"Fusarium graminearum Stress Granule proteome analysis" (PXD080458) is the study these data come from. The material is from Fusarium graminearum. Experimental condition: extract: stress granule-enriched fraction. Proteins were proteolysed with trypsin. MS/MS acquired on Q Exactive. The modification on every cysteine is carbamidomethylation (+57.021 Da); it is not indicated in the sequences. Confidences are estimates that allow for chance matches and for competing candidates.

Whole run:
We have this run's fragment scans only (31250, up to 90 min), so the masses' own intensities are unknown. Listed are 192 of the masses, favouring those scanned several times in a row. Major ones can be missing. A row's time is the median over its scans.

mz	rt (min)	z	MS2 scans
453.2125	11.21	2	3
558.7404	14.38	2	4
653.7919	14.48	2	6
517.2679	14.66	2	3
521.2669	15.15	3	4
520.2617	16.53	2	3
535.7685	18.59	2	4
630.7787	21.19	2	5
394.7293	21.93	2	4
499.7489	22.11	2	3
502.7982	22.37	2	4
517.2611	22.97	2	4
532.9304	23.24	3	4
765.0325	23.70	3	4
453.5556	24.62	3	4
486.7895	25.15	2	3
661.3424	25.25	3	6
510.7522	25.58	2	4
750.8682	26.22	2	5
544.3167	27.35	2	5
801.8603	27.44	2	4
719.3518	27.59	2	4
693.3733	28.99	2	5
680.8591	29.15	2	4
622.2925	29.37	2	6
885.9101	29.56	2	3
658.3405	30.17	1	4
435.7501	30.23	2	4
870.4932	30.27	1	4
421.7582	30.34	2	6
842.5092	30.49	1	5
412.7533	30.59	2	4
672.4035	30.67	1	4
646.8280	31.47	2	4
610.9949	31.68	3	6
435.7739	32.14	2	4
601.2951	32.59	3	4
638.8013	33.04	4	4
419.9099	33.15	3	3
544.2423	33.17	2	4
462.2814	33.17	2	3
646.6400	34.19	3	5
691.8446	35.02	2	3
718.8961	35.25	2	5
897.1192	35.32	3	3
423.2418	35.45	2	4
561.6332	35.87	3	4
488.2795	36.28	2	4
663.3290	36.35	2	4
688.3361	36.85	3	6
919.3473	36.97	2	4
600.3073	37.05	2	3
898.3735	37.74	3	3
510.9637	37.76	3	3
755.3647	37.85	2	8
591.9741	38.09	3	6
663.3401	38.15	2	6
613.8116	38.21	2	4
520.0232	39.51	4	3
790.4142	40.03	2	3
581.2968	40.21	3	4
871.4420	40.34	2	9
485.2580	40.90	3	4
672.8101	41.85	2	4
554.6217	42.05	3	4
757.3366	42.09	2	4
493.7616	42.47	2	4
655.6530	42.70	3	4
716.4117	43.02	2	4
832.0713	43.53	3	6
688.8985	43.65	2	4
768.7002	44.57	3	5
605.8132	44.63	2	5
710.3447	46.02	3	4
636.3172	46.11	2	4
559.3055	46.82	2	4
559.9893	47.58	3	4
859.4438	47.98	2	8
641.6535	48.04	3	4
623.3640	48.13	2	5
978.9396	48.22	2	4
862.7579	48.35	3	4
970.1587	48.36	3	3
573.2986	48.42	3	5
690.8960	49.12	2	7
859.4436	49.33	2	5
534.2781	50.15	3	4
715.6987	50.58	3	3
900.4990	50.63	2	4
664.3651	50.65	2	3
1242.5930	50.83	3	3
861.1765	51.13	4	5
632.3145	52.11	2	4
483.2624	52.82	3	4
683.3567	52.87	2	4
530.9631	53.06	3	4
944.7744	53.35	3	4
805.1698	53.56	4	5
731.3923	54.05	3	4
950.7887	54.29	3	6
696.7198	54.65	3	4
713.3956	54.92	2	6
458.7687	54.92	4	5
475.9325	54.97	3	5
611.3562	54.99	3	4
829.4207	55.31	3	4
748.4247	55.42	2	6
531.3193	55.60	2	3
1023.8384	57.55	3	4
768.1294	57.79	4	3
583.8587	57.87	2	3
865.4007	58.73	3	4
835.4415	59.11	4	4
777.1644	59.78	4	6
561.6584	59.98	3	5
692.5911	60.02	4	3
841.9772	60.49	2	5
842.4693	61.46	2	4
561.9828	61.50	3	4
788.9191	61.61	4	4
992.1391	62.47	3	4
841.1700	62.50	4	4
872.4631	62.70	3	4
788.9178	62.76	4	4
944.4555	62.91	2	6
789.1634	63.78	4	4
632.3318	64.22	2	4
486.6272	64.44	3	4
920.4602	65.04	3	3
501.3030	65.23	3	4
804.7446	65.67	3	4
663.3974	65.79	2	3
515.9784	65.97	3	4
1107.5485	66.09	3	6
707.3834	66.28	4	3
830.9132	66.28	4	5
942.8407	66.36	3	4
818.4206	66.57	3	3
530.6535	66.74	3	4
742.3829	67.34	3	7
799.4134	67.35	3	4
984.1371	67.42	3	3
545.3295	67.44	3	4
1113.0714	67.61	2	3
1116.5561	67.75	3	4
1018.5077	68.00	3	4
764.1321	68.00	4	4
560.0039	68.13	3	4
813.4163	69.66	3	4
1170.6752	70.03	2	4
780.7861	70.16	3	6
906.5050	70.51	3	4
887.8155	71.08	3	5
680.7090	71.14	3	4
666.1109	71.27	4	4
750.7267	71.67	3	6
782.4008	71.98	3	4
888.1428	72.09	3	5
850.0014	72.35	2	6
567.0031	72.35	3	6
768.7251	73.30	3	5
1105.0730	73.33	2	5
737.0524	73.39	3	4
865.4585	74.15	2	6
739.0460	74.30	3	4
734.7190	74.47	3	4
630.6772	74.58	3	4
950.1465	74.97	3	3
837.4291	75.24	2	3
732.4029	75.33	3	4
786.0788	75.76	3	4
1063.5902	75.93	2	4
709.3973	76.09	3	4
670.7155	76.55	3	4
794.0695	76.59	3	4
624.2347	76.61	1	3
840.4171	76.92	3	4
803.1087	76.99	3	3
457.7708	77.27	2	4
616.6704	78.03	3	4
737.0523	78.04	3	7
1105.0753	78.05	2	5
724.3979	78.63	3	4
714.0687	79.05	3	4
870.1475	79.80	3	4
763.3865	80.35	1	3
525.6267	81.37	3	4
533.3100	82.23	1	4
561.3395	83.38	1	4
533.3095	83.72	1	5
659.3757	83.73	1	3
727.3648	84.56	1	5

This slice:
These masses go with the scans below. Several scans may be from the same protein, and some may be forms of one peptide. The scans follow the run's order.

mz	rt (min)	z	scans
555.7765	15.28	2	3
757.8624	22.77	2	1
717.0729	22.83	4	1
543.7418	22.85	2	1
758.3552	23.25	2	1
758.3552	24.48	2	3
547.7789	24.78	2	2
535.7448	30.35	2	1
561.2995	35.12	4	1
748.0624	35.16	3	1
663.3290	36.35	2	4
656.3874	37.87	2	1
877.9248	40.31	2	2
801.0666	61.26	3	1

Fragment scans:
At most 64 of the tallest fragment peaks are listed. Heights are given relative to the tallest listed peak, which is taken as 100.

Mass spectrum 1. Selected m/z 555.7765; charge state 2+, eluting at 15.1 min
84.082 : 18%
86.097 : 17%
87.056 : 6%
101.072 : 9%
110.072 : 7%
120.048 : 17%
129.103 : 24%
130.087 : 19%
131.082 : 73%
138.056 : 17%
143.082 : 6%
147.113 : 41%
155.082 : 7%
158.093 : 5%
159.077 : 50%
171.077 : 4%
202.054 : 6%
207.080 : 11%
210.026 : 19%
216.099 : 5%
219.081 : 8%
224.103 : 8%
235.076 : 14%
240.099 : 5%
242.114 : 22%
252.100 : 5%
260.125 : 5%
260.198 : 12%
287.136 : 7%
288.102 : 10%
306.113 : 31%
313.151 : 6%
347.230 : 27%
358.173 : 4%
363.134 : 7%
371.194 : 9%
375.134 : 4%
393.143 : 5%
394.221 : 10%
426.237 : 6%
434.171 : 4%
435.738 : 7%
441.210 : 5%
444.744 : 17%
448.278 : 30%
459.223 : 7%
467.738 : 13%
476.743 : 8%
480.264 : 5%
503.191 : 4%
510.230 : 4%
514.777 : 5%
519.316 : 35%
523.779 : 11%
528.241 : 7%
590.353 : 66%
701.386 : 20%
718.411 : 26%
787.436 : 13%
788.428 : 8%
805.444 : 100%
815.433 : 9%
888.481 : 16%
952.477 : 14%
Fragment matches:
84.082 imm(K-NH3)
86.097 imm(L/I)
101.072 imm(Q)
129.103 y1-H2O
130.087 y1-NH3
131.082 a2
143.082 internal AA
147.113 y1
159.077 b2
207.080 internal M(ox)S-CO
216.099 internal SQ
219.081 internal AM(ox)
235.076 internal M(ox)S
242.114 b3-CH4SO
260.125 internal ATS
260.198 y2
287.136 internal SQA
288.102 b3-H2O
306.113 b3
347.230 y3
358.173 internal SQAA
363.134 internal M(ox)SQ
375.134 b4-H2O
393.143 b4
394.221 y8-H2O 2+
434.171 internal AM(ox)SQ
444.744 y9-CH4SO 2+
448.278 y4
467.738 y9-H2O 2+
476.743 y9 2+
503.191 b5-H2O
519.316 y5
523.779 parent-CH4SO 2+
528.241 b6-CH4SO
590.353 y6
701.386 y7-NH3
718.411 y7
787.436 y8-H2O
805.444 y8
888.481 y9-CH4SO
952.477 y9
Peptide candidates:
  SAM(ox)SQAATSIK, probability 99%
From: Uncharacterized protein (MDCFG202_LOCUS449328, A0A2H3FJY9, Gibberella zeae)

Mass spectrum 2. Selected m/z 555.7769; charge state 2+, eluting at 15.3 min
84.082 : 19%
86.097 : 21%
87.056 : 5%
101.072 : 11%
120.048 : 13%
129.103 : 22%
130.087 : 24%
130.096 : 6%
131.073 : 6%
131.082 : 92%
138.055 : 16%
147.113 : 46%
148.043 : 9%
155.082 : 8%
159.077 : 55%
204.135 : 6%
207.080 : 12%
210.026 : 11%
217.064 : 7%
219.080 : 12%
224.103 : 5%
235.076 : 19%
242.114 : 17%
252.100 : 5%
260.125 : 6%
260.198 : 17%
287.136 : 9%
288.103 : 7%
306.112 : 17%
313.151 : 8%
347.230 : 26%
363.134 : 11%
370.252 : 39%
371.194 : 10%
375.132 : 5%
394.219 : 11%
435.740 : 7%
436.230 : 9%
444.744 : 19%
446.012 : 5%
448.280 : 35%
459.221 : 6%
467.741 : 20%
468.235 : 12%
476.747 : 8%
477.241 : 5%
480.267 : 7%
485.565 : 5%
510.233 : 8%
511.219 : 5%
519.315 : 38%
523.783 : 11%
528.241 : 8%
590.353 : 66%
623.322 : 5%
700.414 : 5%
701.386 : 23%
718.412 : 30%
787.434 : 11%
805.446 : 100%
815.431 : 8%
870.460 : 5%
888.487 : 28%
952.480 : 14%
Same precursor as scan 1 and at about the same time. Shared peaks include scan 1's y3, y4, y5, y6, y7, y8, y9 and y9 2+.
Fragment matches:
84.082 imm(K-NH3)
86.097 imm(L/I)
101.072 imm(Q)
129.103 y1-H2O
130.087 y1-NH3
131.082 a2
147.113 y1
159.077 b2
207.080 internal M(ox)S-CO
217.064 internal M(ox)S-H2O
219.080 internal AM(ox)
235.076 internal M(ox)S
242.114 b3-CH4SO
260.125 internal ATS
260.198 y2
287.136 internal SQA
288.103 b3-H2O
306.112 b3
347.230 y3
363.134 internal M(ox)SQ
375.132 b4-H2O
394.219 y8-H2O 2+
444.744 y9-CH4SO 2+
448.280 y4
467.741 y9-H2O 2+
468.235 y9-NH3 2+
476.747 y9 2+
519.315 y5
523.783 parent-CH4SO 2+
528.241 b6-CH4SO
590.353 y6
701.386 y7-NH3
718.412 y7
787.434 y8-H2O
805.446 y8
888.487 y9-CH4SO
952.480 y9
Peptide candidates:
  SAM(ox)SQAATSIK, probability 99%
From: Uncharacterized protein (MDCFG202_LOCUS449328, A0A2H3FJY9, Gibberella zeae)

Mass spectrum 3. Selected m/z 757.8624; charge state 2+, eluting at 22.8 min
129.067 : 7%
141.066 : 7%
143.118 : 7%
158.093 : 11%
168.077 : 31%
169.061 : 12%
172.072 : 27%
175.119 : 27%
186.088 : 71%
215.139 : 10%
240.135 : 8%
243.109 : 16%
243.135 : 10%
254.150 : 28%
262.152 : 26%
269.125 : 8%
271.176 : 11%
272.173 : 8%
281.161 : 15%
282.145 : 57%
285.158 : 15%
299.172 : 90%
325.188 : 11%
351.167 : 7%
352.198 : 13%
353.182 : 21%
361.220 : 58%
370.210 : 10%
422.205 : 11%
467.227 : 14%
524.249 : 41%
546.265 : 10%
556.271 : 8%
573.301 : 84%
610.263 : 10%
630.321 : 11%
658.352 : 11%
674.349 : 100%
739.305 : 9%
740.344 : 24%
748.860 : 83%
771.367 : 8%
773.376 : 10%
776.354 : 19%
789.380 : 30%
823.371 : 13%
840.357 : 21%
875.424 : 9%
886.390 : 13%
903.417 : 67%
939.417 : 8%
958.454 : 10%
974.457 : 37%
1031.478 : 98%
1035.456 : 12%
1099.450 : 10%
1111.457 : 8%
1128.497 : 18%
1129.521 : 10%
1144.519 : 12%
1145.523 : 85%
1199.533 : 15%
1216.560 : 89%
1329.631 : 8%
Fragment matches:
129.067 internal GA
158.093 a2
168.077 b2-H2O
169.061 b2-NH3
172.072 internal NG
175.119 y1
186.088 b2
243.109 internal ANG
262.152 y2
271.176 a3
281.161 b3-H2O
282.145 b3-NH3
299.172 b3
352.198 b4-H2O
353.182 b4-NH3
361.220 y3
370.210 b4
467.227 b5-NH3
524.249 b6-NH3
556.271 y5-NH3
573.301 y5
674.349 y6
748.860 parent-H2O 2+
771.367 y7-H2O
789.380 y7
823.371 b9-H2O
886.390 y8-NH3
903.417 y8
974.457 y9
1031.478 y10
1128.497 y11-NH3
1145.523 y11
1199.533 y12-NH3
1216.560 y12
Peptide candidates:
  QGIANGANDTPDVSR, probability 99%
From: Uncharacterized protein (MDCFG202_LOCUS449328, A0A2H3FJY9, Gibberella zeae)

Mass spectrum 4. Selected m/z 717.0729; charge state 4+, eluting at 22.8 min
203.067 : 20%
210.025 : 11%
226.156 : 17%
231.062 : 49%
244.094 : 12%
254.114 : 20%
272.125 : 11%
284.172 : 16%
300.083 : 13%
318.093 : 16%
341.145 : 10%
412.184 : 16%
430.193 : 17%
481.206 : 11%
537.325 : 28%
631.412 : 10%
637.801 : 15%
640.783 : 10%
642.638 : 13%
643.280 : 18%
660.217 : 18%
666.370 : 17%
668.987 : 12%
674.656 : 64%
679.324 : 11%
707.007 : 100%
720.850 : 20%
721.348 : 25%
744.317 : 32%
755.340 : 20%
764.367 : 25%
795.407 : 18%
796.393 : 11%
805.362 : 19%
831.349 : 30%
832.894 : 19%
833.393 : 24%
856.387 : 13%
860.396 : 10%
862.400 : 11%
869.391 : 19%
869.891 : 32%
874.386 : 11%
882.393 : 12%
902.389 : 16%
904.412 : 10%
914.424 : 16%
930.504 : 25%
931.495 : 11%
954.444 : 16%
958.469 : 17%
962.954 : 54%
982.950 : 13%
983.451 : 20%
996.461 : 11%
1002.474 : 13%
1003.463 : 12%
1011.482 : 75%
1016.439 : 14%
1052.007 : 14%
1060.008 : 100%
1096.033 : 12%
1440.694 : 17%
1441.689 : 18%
Fragment matches:
203.067 a2
226.156 y2-H2O
231.062 b2
254.114 internal SPS-H2O
272.125 internal SPS
300.083 b3-H2O
318.093 b3
430.193 internal PSSSA
537.325 y4
637.801 y22 4+
666.370 y5
674.656 y16 3+
679.324 internal PPPYHS
707.007 y17 3+
720.850 y11 2+
721.348 y11 2+ isotope
764.367 y12 2+
795.407 y6
832.894 y13 2+
833.393 y13 2+ isotope
914.424 y14 2+
954.444 y15-NH3 2+
958.469 y7
962.954 y15 2+
1002.474 y16-H2O 2+
1011.482 y16 2+
1060.008 y17 2+
1440.694 y11
1441.689 y11 isotope
Peptide candidates:
  DDSPSSSAPPPYHSPQEQYEEHRPK, probability 99%
From: Uncharacterized protein (MDCFG202_LOCUS449328, A0A2H3FJY9, Gibberella zeae)

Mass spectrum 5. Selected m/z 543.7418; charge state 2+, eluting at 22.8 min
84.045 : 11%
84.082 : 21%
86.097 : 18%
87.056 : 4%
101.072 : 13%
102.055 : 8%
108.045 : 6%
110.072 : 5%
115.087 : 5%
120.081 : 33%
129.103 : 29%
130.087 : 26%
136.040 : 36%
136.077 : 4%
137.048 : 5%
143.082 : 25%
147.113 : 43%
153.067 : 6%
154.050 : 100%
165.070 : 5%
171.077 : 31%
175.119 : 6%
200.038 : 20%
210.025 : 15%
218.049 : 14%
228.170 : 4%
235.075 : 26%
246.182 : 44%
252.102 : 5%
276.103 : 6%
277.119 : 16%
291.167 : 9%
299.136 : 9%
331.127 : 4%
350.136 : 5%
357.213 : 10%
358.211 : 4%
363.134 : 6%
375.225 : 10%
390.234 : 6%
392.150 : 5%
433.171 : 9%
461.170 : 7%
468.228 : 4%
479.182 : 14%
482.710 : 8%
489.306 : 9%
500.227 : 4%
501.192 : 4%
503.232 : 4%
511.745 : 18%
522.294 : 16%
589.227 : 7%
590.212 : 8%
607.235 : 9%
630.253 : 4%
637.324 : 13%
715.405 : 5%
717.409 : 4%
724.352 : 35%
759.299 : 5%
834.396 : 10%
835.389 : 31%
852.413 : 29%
Fragment matches:
84.045 imm(E-H2O)
84.082 imm(K-NH3)
101.072 imm(Q)
102.055 imm(E)
120.081 imm(F)
129.103 y1-H2O
130.087 y1-NH3
147.113 y1
171.077 b2-CH4SO
228.170 y2-H2O
235.075 b2
246.182 y2
299.136 b3-CH4SO
331.127 internal QSD
350.136 internal SDF
357.213 y3-H2O
363.134 b3
375.225 y3
468.228 y8-CH4SO 2+
479.182 internal SDFE
500.227 y8 2+
501.192 b5-CH4SO
511.745 parent-CH4SO 2+
522.294 y4
637.324 y5
724.352 y6
834.396 y7-H2O
835.389 y7-NH3
852.413 y7
Peptide candidates:
  SM(ox)QSDFEVK, probability 99%
From: Uncharacterized protein (MDCFG202_LOCUS449328, A0A2H3FJY9, Gibberella zeae)

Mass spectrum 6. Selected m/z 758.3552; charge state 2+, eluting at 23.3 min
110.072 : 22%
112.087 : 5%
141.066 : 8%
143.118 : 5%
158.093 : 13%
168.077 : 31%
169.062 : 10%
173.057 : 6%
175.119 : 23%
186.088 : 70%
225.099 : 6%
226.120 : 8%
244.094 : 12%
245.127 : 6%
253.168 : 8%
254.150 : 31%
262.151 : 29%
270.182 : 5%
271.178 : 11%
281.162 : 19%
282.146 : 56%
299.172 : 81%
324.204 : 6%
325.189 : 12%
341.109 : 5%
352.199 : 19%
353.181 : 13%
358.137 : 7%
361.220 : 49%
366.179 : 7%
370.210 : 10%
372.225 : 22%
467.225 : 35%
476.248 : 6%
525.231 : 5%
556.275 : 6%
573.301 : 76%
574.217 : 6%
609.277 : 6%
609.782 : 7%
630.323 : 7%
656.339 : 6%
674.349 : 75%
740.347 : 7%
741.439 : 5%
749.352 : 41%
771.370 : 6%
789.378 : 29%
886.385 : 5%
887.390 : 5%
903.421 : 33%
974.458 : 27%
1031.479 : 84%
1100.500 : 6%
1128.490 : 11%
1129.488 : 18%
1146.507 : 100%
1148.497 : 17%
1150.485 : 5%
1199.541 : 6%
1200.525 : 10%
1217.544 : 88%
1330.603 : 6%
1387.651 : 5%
Compared with scan 3, this peptide measures about 0.99 Da heavier. The peaks in common include scan 3's y2, y3, y5, y6, y7, y8, y9 and y10. Moved by the same mass: scan 3's y11 to 1146.507, y12 to 1217.544.
Fragment matches:
112.087 imm(R-NH3)
158.093 a2
168.077 b2-H2O
169.062 b2-NH3
173.057 internal N(deam)G
175.119 y1
186.088 b2
244.094 internal AN(deam)G
245.127 y2-NH3
262.151 y2
271.178 a3
281.162 b3-H2O
282.146 b3-NH3
299.172 b3
352.199 b4-H2O
353.181 b4-NH3
358.137 internal N(deam)GAN
361.220 y3
370.210 b4
467.225 b5-H2O
476.248 y4
525.231 b6-NH3
556.275 y5-NH3
573.301 y5
609.277 y12 2+
609.782 y12 2+ isotope
656.339 y6-H2O
674.349 y6
749.352 parent-H2O 2+
771.370 y7-H2O
789.378 y7
903.421 y8
974.458 y9
1031.479 y10
1128.490 y11-H2O
1129.488 y11-NH3
1146.507 y11
1199.541 y12-H2O
1200.525 y12-NH3
1217.544 y12
1387.651 y14
Peptide candidates:
  QGIAN(deam)GANDTPDVSR, probability 99%
From: Uncharacterized protein (MDCFG202_LOCUS449328, A0A2H3FJY9, Gibberella zeae)

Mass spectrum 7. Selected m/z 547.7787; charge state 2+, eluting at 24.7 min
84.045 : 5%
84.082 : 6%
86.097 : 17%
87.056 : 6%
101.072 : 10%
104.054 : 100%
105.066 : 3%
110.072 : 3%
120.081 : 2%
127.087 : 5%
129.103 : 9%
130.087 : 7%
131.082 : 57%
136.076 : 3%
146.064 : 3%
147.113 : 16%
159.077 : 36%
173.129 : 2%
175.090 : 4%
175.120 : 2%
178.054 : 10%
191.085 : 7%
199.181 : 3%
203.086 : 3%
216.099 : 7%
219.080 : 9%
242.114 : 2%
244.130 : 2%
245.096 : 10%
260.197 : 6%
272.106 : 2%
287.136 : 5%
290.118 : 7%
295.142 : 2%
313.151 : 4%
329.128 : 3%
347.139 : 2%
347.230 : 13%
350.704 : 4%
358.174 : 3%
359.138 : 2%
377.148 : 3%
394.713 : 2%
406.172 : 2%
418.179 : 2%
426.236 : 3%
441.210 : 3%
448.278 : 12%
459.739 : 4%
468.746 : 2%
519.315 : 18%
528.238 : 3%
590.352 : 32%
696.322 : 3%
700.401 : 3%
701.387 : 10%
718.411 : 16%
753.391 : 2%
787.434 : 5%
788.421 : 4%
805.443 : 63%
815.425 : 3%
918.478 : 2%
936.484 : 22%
Against scan 1, the neutral mass is about 16.00 Da lighter. The peaks in common include scan 1's y1, y2, y3, y4, y5, y6, y7 and y8. Moved by the same mass, divided by the ion's charge: that scan's b3 to 290.118, b4 to 377.148, y9 to 936.484, y9 2+ to 468.746.
Fragment matches:
84.045 imm(Q-NH3)
84.082 imm(K-NH3)
86.097 imm(L/I)
101.072 imm(Q)
104.054 imm(M)
129.103 y1-H2O
130.087 y1-NH3
131.082 a2
147.113 y1
159.077 b2
175.090 internal AM-CO
191.085 internal MS-CO
203.086 internal AM
216.099 internal SQ
219.080 internal MS
244.130 internal AAT
260.197 y2
272.106 b3-H2O
287.136 internal SQA
290.118 b3
329.128 internal MSQ-H2O
347.139 internal MSQ
347.230 y3
350.704 y7-H2O 2+
358.174 internal SQAA
359.138 b4-H2O
377.148 b4
394.713 y8-NH3 2+
418.179 internal AMSQ
448.278 y4
459.739 y9-H2O 2+
468.746 y9 2+
519.315 y5
590.352 y6
700.401 y7-H2O
701.387 y7-NH3
718.411 y7
787.434 y8-H2O
788.421 y8-NH3
805.443 y8
918.478 y9-H2O
936.484 y9
Peptide candidates:
  SAMSQAATSIK, probability 99%
From: Uncharacterized protein (MDCFG202_LOCUS449328, A0A2H3FJY9, Gibberella zeae)

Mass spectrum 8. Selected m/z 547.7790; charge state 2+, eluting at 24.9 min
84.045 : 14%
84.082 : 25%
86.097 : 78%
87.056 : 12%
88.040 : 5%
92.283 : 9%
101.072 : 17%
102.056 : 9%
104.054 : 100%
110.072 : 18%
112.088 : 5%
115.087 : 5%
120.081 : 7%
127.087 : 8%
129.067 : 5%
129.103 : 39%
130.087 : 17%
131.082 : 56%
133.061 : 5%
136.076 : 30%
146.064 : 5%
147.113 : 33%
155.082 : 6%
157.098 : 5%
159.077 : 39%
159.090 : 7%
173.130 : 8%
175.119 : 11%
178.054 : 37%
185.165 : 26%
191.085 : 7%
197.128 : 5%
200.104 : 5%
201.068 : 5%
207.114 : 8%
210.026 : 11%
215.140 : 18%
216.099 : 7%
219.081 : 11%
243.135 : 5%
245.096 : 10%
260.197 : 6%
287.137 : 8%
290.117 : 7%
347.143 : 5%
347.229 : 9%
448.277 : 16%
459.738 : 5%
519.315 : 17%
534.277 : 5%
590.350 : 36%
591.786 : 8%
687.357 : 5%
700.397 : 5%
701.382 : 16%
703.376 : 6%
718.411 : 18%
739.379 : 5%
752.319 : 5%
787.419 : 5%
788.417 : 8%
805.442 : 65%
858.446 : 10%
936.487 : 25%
Same precursor as scan 7 and at about the same time. The peaks in common include scan 7's y2, y3, y4, y5, y6, y7, y8 and y9.
Fragment matches:
84.045 imm(Q-NH3)
84.082 imm(K-NH3)
86.097 imm(L/I)
101.072 imm(Q)
104.054 imm(M)
129.103 y1-H2O
130.087 y1-NH3
131.082 a2
147.113 y1
159.077 b2
191.085 internal MS-CO
200.104 internal QA
201.068 internal MS-H2O
216.099 internal SQ
219.081 internal MS
260.197 y2
287.137 internal SQA
290.117 b3
347.229 y3
448.277 y4
459.738 y9-H2O 2+
519.315 y5
590.350 y6
700.397 y7-H2O
701.382 y7-NH3
718.411 y7
788.417 y8-NH3
805.442 y8
936.487 y9
Peptide candidates:
  SAMSQAATSIK, probability 99%
From: Uncharacterized protein (MDCFG202_LOCUS449328, A0A2H3FJY9, Gibberella zeae)

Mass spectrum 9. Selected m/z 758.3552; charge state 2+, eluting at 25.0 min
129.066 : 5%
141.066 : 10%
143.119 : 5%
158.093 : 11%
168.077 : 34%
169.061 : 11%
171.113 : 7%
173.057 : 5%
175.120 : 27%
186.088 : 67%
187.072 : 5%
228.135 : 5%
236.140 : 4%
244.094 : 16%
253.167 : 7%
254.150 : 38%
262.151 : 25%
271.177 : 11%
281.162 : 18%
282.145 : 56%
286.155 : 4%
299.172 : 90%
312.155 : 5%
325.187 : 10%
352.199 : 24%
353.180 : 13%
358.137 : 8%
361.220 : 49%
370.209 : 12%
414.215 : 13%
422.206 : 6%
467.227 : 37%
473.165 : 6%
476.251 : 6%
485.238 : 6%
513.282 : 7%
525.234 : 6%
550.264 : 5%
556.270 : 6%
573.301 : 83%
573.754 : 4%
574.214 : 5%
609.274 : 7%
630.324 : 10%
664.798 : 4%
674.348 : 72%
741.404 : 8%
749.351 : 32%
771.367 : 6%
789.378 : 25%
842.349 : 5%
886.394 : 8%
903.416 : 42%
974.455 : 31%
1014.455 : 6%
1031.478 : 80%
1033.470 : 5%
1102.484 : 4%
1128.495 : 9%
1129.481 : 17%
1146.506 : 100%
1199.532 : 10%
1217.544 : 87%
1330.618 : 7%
Same precursor as scan 6, but 2 min later. The peaks in common include scan 6's y6, y7, y8, y9, y10, y11, y12 and y12 2+.
Fragment matches:
129.066 internal GA
143.119 internal GI-CO
158.093 a2
168.077 b2-H2O
169.061 b2-NH3
171.113 internal GI
173.057 internal N(deam)G
175.120 y1
186.088 b2
187.072 internal AN(deam)
244.094 internal AN(deam)G
262.151 y2
271.177 a3
281.162 b3-H2O
282.145 b3-NH3
299.172 b3
312.155 internal PDV
352.199 b4-H2O
353.180 b4-NH3
358.137 internal N(deam)GAN
361.220 y3
370.209 b4
467.227 b5-H2O
476.251 y4
485.238 b5
525.234 b6-NH3
556.270 y5-NH3
573.301 y5
573.754 y11 2+
609.274 y12 2+
674.348 y6
749.351 parent-H2O 2+
771.367 y7-H2O
789.378 y7
886.394 y8-NH3
903.416 y8
974.455 y9
1014.455 y10-NH3
1031.478 y10
1128.495 y11-H2O
1129.481 y11-NH3
1146.506 y11
1199.532 y12-H2O
1217.544 y12
1330.618 y13
Peptide candidates:
  QGIAN(deam)GANDTPDVSR, probability 99%
From: Uncharacterized protein (MDCFG202_LOCUS449328, A0A2H3FJY9, Gibberella zeae)

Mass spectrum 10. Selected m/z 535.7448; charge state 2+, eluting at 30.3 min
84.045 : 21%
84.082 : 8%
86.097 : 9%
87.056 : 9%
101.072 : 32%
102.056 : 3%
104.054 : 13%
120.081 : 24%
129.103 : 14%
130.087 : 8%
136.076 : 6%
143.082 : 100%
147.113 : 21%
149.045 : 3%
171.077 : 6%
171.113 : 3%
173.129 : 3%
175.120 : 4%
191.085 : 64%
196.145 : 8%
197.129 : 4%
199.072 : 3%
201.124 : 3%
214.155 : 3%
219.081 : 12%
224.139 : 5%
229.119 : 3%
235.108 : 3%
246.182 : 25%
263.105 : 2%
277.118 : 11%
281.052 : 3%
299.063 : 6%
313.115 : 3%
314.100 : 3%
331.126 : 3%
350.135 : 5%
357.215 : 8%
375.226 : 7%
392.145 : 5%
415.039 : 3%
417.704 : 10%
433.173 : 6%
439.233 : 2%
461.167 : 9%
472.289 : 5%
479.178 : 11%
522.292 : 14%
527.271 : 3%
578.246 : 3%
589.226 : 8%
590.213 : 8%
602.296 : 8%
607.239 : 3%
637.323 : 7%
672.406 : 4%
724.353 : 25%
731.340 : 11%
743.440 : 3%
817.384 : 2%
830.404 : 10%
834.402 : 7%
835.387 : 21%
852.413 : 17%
Relative to scan 5, this peptide measures about 15.99 Da lighter. Recurring here: scan 5's y1, y2, y3, y4, y5, y6 and y7. Moved by the same mass: that scan's b2 to 219.081.
Fragment matches:
84.045 imm(E-H2O)
84.082 imm(K-NH3)
101.072 imm(Q)
102.056 imm(E)
104.054 imm(M)
120.081 imm(F)
129.103 y1-H2O
130.087 y1-NH3
147.113 y1
191.085 a2
201.124 internal EV-CO
219.081 b2
229.119 internal EV
235.108 internal DF-CO
246.182 y2
263.105 internal DF
277.118 internal FE
313.115 internal QSD-H2O
331.126 internal QSD
350.135 internal SDF
357.215 y3-H2O
375.226 y3
392.145 internal DFE
417.704 y7-H2O 2+
479.178 internal SDFE
522.292 y4
637.323 y5
724.353 y6
834.402 y7-H2O
835.387 y7-NH3
852.413 y7
Peptide candidates:
  SMQSDFEVK, probability 99%
From: Uncharacterized protein (MDCFG202_LOCUS449328, A0A2H3FJY9, Gibberella zeae)

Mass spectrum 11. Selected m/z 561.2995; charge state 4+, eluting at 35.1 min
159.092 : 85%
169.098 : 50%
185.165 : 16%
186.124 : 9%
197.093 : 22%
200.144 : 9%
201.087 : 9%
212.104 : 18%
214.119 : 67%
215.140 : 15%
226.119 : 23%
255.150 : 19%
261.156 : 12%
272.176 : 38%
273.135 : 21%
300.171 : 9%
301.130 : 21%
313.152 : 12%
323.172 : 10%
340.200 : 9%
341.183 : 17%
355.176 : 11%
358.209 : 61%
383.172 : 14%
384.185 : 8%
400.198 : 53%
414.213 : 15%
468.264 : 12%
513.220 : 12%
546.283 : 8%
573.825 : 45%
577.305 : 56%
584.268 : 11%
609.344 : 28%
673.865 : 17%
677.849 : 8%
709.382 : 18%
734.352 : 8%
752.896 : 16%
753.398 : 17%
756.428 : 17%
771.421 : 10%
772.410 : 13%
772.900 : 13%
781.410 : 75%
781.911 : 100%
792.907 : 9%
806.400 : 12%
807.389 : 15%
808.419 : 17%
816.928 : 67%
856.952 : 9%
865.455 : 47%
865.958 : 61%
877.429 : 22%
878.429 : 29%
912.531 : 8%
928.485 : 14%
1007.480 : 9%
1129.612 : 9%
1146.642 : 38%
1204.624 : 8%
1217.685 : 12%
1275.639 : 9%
Fragment matches:
159.092 imm(W)
169.098 internal PA
186.124 a2
197.093 b2-NH3
201.087 internal AE
212.104 internal PN
214.119 b2
226.119 internal PAG
261.156 y2
272.176 internal WL-CO
273.135 internal NW-CO
300.171 internal WL
301.130 internal NW
313.152 internal TPN
340.200 y3-H2O
341.183 y3-NH3
358.209 y3
383.172 b3-NH3
400.198 b3
414.213 internal NWL
468.264 internal WLPA
573.825 y10 2+
577.305 y17 3+
609.344 y11 2+
673.865 y12 2+
709.382 y13 2+
752.896 y14 2+
753.398 y14 2+ isotope
756.428 y7
772.410 y15-H2O 2+
772.900 y15-NH3 2+
781.410 y15 2+
781.911 y15 2+ isotope
808.419 y16-NH3 2+
816.928 y16 2+
865.455 y17 2+
865.958 y17 2+ isotope
912.531 y8
1129.612 y10-NH3
1146.642 y10
1217.685 y11
Peptide candidates:
  VNWLPAGSAEAPHRPISTPNK, probability 99%
From: Uncharacterized protein (MDCFG202_LOCUS449328, A0A2H3FJY9, Gibberella zeae)

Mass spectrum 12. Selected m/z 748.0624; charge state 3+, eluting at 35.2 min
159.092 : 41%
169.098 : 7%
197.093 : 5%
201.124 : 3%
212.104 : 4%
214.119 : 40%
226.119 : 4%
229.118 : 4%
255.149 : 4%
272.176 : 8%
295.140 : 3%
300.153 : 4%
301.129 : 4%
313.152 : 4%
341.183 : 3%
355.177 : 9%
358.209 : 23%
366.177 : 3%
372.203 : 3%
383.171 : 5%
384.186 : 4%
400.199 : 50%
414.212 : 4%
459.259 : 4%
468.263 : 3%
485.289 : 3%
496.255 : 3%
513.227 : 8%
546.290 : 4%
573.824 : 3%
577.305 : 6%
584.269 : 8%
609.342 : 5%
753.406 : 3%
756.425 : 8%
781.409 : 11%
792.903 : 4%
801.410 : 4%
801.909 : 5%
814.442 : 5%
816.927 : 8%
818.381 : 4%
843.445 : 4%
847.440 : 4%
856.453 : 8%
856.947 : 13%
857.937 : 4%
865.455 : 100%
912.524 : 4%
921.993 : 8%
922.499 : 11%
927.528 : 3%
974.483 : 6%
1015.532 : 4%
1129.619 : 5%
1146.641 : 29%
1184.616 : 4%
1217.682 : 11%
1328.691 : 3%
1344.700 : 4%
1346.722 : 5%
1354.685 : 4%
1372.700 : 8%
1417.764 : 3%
Same neutral mass as scan 11, in a different charge state and at about the same time. Recurring here: scan 11's y8, y10, y10 2+, y11, y11 2+, y15 2+, y16 2+ and y17 2+.
Fragment matches:
159.092 imm(W)
169.098 internal PA
197.093 b2-NH3
201.124 internal IS
212.104 internal PN
214.119 b2
226.119 internal PAG
295.140 internal TPN-H2O
301.129 internal NW
313.152 internal TPN
341.183 y3-NH3
358.209 y3
372.203 a3
383.171 b3-NH3
384.186 internal PAGSA
400.199 b3
414.212 internal NWL
459.259 y4
468.263 internal WLPA
496.255 b4-NH3
546.290 y5
573.824 y10 2+
609.342 y11 2+
756.425 y7
781.409 y15 2+
816.927 y16 2+
856.453 y17-H2O 2+
856.947 y17-NH3 2+
865.455 y17 2+
912.524 y8
921.993 y18 2+
922.499 y18 2+ isotope
1129.619 y10-NH3
1146.641 y10
1217.682 y11
1346.722 y12
1417.764 y13
Peptide candidates:
  VNWLPAGSAEAPHRPISTPNK, probability 99%
From: Uncharacterized protein (MDCFG202_LOCUS449328, A0A2H3FJY9, Gibberella zeae)

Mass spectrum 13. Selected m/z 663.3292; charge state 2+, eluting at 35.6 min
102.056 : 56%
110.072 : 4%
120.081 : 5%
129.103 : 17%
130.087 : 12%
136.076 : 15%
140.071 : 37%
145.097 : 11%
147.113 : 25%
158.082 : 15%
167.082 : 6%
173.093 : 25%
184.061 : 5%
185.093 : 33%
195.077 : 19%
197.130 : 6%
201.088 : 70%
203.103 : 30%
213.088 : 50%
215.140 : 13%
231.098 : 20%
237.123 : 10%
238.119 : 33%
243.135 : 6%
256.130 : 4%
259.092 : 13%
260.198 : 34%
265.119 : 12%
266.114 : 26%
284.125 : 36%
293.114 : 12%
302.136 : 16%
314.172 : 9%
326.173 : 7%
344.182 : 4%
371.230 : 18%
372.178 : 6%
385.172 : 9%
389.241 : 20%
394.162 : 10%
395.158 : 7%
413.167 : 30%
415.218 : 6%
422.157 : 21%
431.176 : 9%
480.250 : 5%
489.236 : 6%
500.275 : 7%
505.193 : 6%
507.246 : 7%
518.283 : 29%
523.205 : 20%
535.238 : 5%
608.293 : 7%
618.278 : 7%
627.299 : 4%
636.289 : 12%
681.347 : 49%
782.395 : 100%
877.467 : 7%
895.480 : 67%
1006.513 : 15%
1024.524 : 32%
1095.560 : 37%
Fragment matches:
102.056 a1
129.103 y1-H2O
130.087 y1-NH3
136.076 imm(Y)
145.097 internal TA-CO
147.113 y1
173.093 internal TA
197.130 internal LT-H2O
201.088 internal AE
203.103 a2
213.088 b2-H2O
215.140 internal LT
231.098 b2
237.123 internal TY-CO
243.135 internal EL
259.092 internal EE
260.198 y2
265.119 internal TY
284.125 b3-H2O
293.114 internal YE
302.136 b3
314.172 internal AEL
326.173 internal ELT-H2O
344.182 internal ELT
371.230 y3-H2O
372.178 internal EEL
389.241 y3
394.162 internal TYE
413.167 b4-H2O
415.218 internal TAEL
422.157 internal YEE
431.176 b4
500.275 y4-H2O
507.246 internal ELTY
518.283 y4
523.205 internal TYEE
535.238 internal YEEL
627.299 b6-H2O
681.347 y5
782.395 y6
877.467 y7-H2O
895.480 y7
1006.513 y8-H2O
1024.524 y8
1095.560 y9
Peptide candidates:
  ETAELTYEELK, probability 99%
From: Uncharacterized protein (MDCFG202_LOCUS449328, A0A2H3FJY9, Gibberella zeae)

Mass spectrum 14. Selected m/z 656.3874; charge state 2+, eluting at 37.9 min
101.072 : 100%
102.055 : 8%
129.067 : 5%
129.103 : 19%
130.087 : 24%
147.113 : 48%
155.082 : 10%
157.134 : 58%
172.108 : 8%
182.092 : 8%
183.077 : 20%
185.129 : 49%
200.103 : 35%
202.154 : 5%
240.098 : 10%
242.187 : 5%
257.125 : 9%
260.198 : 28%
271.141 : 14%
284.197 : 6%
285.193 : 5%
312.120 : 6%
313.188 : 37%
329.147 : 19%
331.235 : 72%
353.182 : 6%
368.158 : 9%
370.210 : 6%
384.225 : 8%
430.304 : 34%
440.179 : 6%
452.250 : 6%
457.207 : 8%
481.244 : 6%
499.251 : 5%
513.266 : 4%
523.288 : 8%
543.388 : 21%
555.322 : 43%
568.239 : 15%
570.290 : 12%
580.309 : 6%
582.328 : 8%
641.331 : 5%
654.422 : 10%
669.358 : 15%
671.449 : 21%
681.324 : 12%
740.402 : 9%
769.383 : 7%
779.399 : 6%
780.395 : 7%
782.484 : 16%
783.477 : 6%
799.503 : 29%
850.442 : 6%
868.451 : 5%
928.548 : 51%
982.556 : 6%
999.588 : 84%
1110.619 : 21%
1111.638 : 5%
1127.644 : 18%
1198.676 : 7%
Fragment matches:
101.072 imm(Q)
102.055 imm(E)
129.103 y1-H2O
130.087 y1-NH3
147.113 y1
157.134 a2
172.108 internal AQ-CO
185.129 b2
200.103 internal AQ
242.187 y2-H2O
257.125 internal QQ
260.198 y2
271.141 internal AQA
284.197 internal LVA
285.193 a3
313.188 b3
329.147 internal QAE
331.235 y3
370.210 internal QQL
384.225 b4
430.304 y4
457.207 internal QAEQ
499.251 internal EQQL
513.266 b5
543.388 y5
555.322 y10-H2O 2+
641.331 b6
654.422 y6-NH3
671.449 y6
769.383 b7
782.484 y7-NH3
799.503 y7
928.548 y8
982.556 y9-NH3
999.588 y9
1110.619 y10-NH3
1127.644 y10
1198.676 y11
Peptide candidates:
  LAQAEQQLVALK, probability 99%
From: Uncharacterized protein (MDCFG202_LOCUS449328, A0A2H3FJY9, Gibberella zeae)

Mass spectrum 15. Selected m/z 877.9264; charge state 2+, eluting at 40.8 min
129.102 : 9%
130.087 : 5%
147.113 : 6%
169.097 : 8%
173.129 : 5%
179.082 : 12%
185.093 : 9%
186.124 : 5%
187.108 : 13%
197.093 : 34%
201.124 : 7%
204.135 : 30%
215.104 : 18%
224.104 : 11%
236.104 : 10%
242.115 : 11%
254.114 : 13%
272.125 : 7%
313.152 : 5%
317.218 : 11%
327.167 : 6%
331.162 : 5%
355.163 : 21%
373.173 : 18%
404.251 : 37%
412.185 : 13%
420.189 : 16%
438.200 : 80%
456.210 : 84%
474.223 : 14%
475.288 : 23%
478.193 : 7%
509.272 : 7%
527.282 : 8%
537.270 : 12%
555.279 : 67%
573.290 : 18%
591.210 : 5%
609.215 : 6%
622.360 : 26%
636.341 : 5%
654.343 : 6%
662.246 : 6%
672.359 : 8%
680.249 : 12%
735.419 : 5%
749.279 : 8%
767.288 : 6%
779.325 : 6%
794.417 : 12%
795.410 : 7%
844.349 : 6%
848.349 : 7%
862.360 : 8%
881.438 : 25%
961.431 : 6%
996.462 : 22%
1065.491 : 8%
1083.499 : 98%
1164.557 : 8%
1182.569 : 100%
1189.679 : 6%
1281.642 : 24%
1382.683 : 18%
Fragment matches: no assignments
Peptide candidates: none found

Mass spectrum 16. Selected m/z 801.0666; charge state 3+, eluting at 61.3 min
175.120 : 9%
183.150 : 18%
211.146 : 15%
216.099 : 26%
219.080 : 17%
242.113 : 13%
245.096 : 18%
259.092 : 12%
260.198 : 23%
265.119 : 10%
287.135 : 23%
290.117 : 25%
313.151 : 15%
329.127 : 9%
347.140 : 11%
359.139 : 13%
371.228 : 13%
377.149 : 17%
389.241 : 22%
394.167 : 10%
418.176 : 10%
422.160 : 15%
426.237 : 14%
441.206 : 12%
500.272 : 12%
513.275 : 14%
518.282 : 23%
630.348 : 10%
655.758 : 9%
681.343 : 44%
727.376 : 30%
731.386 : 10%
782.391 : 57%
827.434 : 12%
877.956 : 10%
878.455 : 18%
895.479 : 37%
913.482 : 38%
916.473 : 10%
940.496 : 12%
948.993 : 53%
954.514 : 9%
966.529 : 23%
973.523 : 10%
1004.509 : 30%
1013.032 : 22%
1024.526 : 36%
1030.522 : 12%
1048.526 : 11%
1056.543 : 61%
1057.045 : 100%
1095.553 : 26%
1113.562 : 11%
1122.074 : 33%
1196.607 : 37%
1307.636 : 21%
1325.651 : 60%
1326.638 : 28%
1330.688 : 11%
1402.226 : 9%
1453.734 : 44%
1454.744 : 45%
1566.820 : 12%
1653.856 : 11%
Relative to scan 13, the neutral mass is about 1075.53 Da heavier. Recurring here: that scan's y2, y3, y4, y5, y6, y7, y8 and y9.
Fragment matches:
216.099 internal SQ
219.080 internal MS
259.092 internal EE
260.198 y2
265.119 internal TY
287.135 internal SQA
290.117 b3
329.127 internal MSQ-H2O
347.140 internal MSQ
359.139 b4-H2O
371.228 y3-H2O
377.149 b4
389.241 y3
418.176 internal AMSQ
422.160 internal YEE
500.272 y4-H2O
518.282 y4
681.343 y5
727.376 y12 2+
782.391 y6
827.434 y14 2+
877.956 y15 2+
878.455 y7-NH3
895.479 y7
913.482 y16 2+
940.496 y17-NH3 2+
948.993 y17 2+
1004.509 y18-NH3 2+
1013.032 y18 2+
1024.526 y8
1056.543 y19 2+
1057.045 y19 2+ isotope
1095.553 y9
1113.562 y20-NH3 2+
1122.074 y20 2+
1196.607 y10
1307.636 y11-H2O
1325.651 y11
1453.734 y12
1454.744 y12 isotope
1566.820 y13
1653.856 y14
Peptide candidates:
  SAMSQAATSIKETAELTYEELK, probability 99%
From: Uncharacterized protein (MDCFG202_LOCUS449328, A0A2H3FJY9, Gibberella zeae)

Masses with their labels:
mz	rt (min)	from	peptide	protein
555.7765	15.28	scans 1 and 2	SAM(ox)SQAATSIK	Uncharacterized protein (A0A2H3FJY9)
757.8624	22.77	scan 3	QGIANGANDTPDVSR	Uncharacterized protein (A0A2H3FJY9)
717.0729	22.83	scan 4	DDSPSSSAPPPYHSPQEQYEEHRPK	Uncharacterized protein (A0A2H3FJY9)
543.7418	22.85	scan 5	SM(ox)QSDFEVK	Uncharacterized protein (A0A2H3FJY9)
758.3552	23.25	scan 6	QGIAN(deam)GANDTPDVSR	Uncharacterized protein (A0A2H3FJY9)
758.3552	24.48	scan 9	QGIAN(deam)GANDTPDVSR	Uncharacterized protein (A0A2H3FJY9)
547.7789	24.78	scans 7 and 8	SAMSQAATSIK	Uncharacterized protein (A0A2H3FJY9)
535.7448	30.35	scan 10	SMQSDFEVK	Uncharacterized protein (A0A2H3FJY9)
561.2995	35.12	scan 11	VNWLPAGSAEAPHRPISTPNK	Uncharacterized protein (A0A2H3FJY9)
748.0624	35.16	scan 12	VNWLPAGSAEAPHRPISTPNK	Uncharacterized protein (A0A2H3FJY9)
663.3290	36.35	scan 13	ETAELTYEELK	Uncharacterized protein (A0A2H3FJY9)
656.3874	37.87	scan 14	LAQAEQQLVALK	Uncharacterized protein (A0A2H3FJY9)
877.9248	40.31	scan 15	unknown	-
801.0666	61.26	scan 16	SAMSQAATSIKETAELTYEELK	Uncharacterized protein (A0A2H3FJY9)

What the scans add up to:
- Scans 1, 2, 3, 4, 5, 6, 7, 8, 9, 10, 11, 12, 13, 14 and 16: 8 peptides of Uncharacterized protein (MDCFG202_LOCUS449328, A0A2H3FJY9, Gibberella zeae). These scans cover residues 119-154, 163-218 and 221-232 of its 287 residues.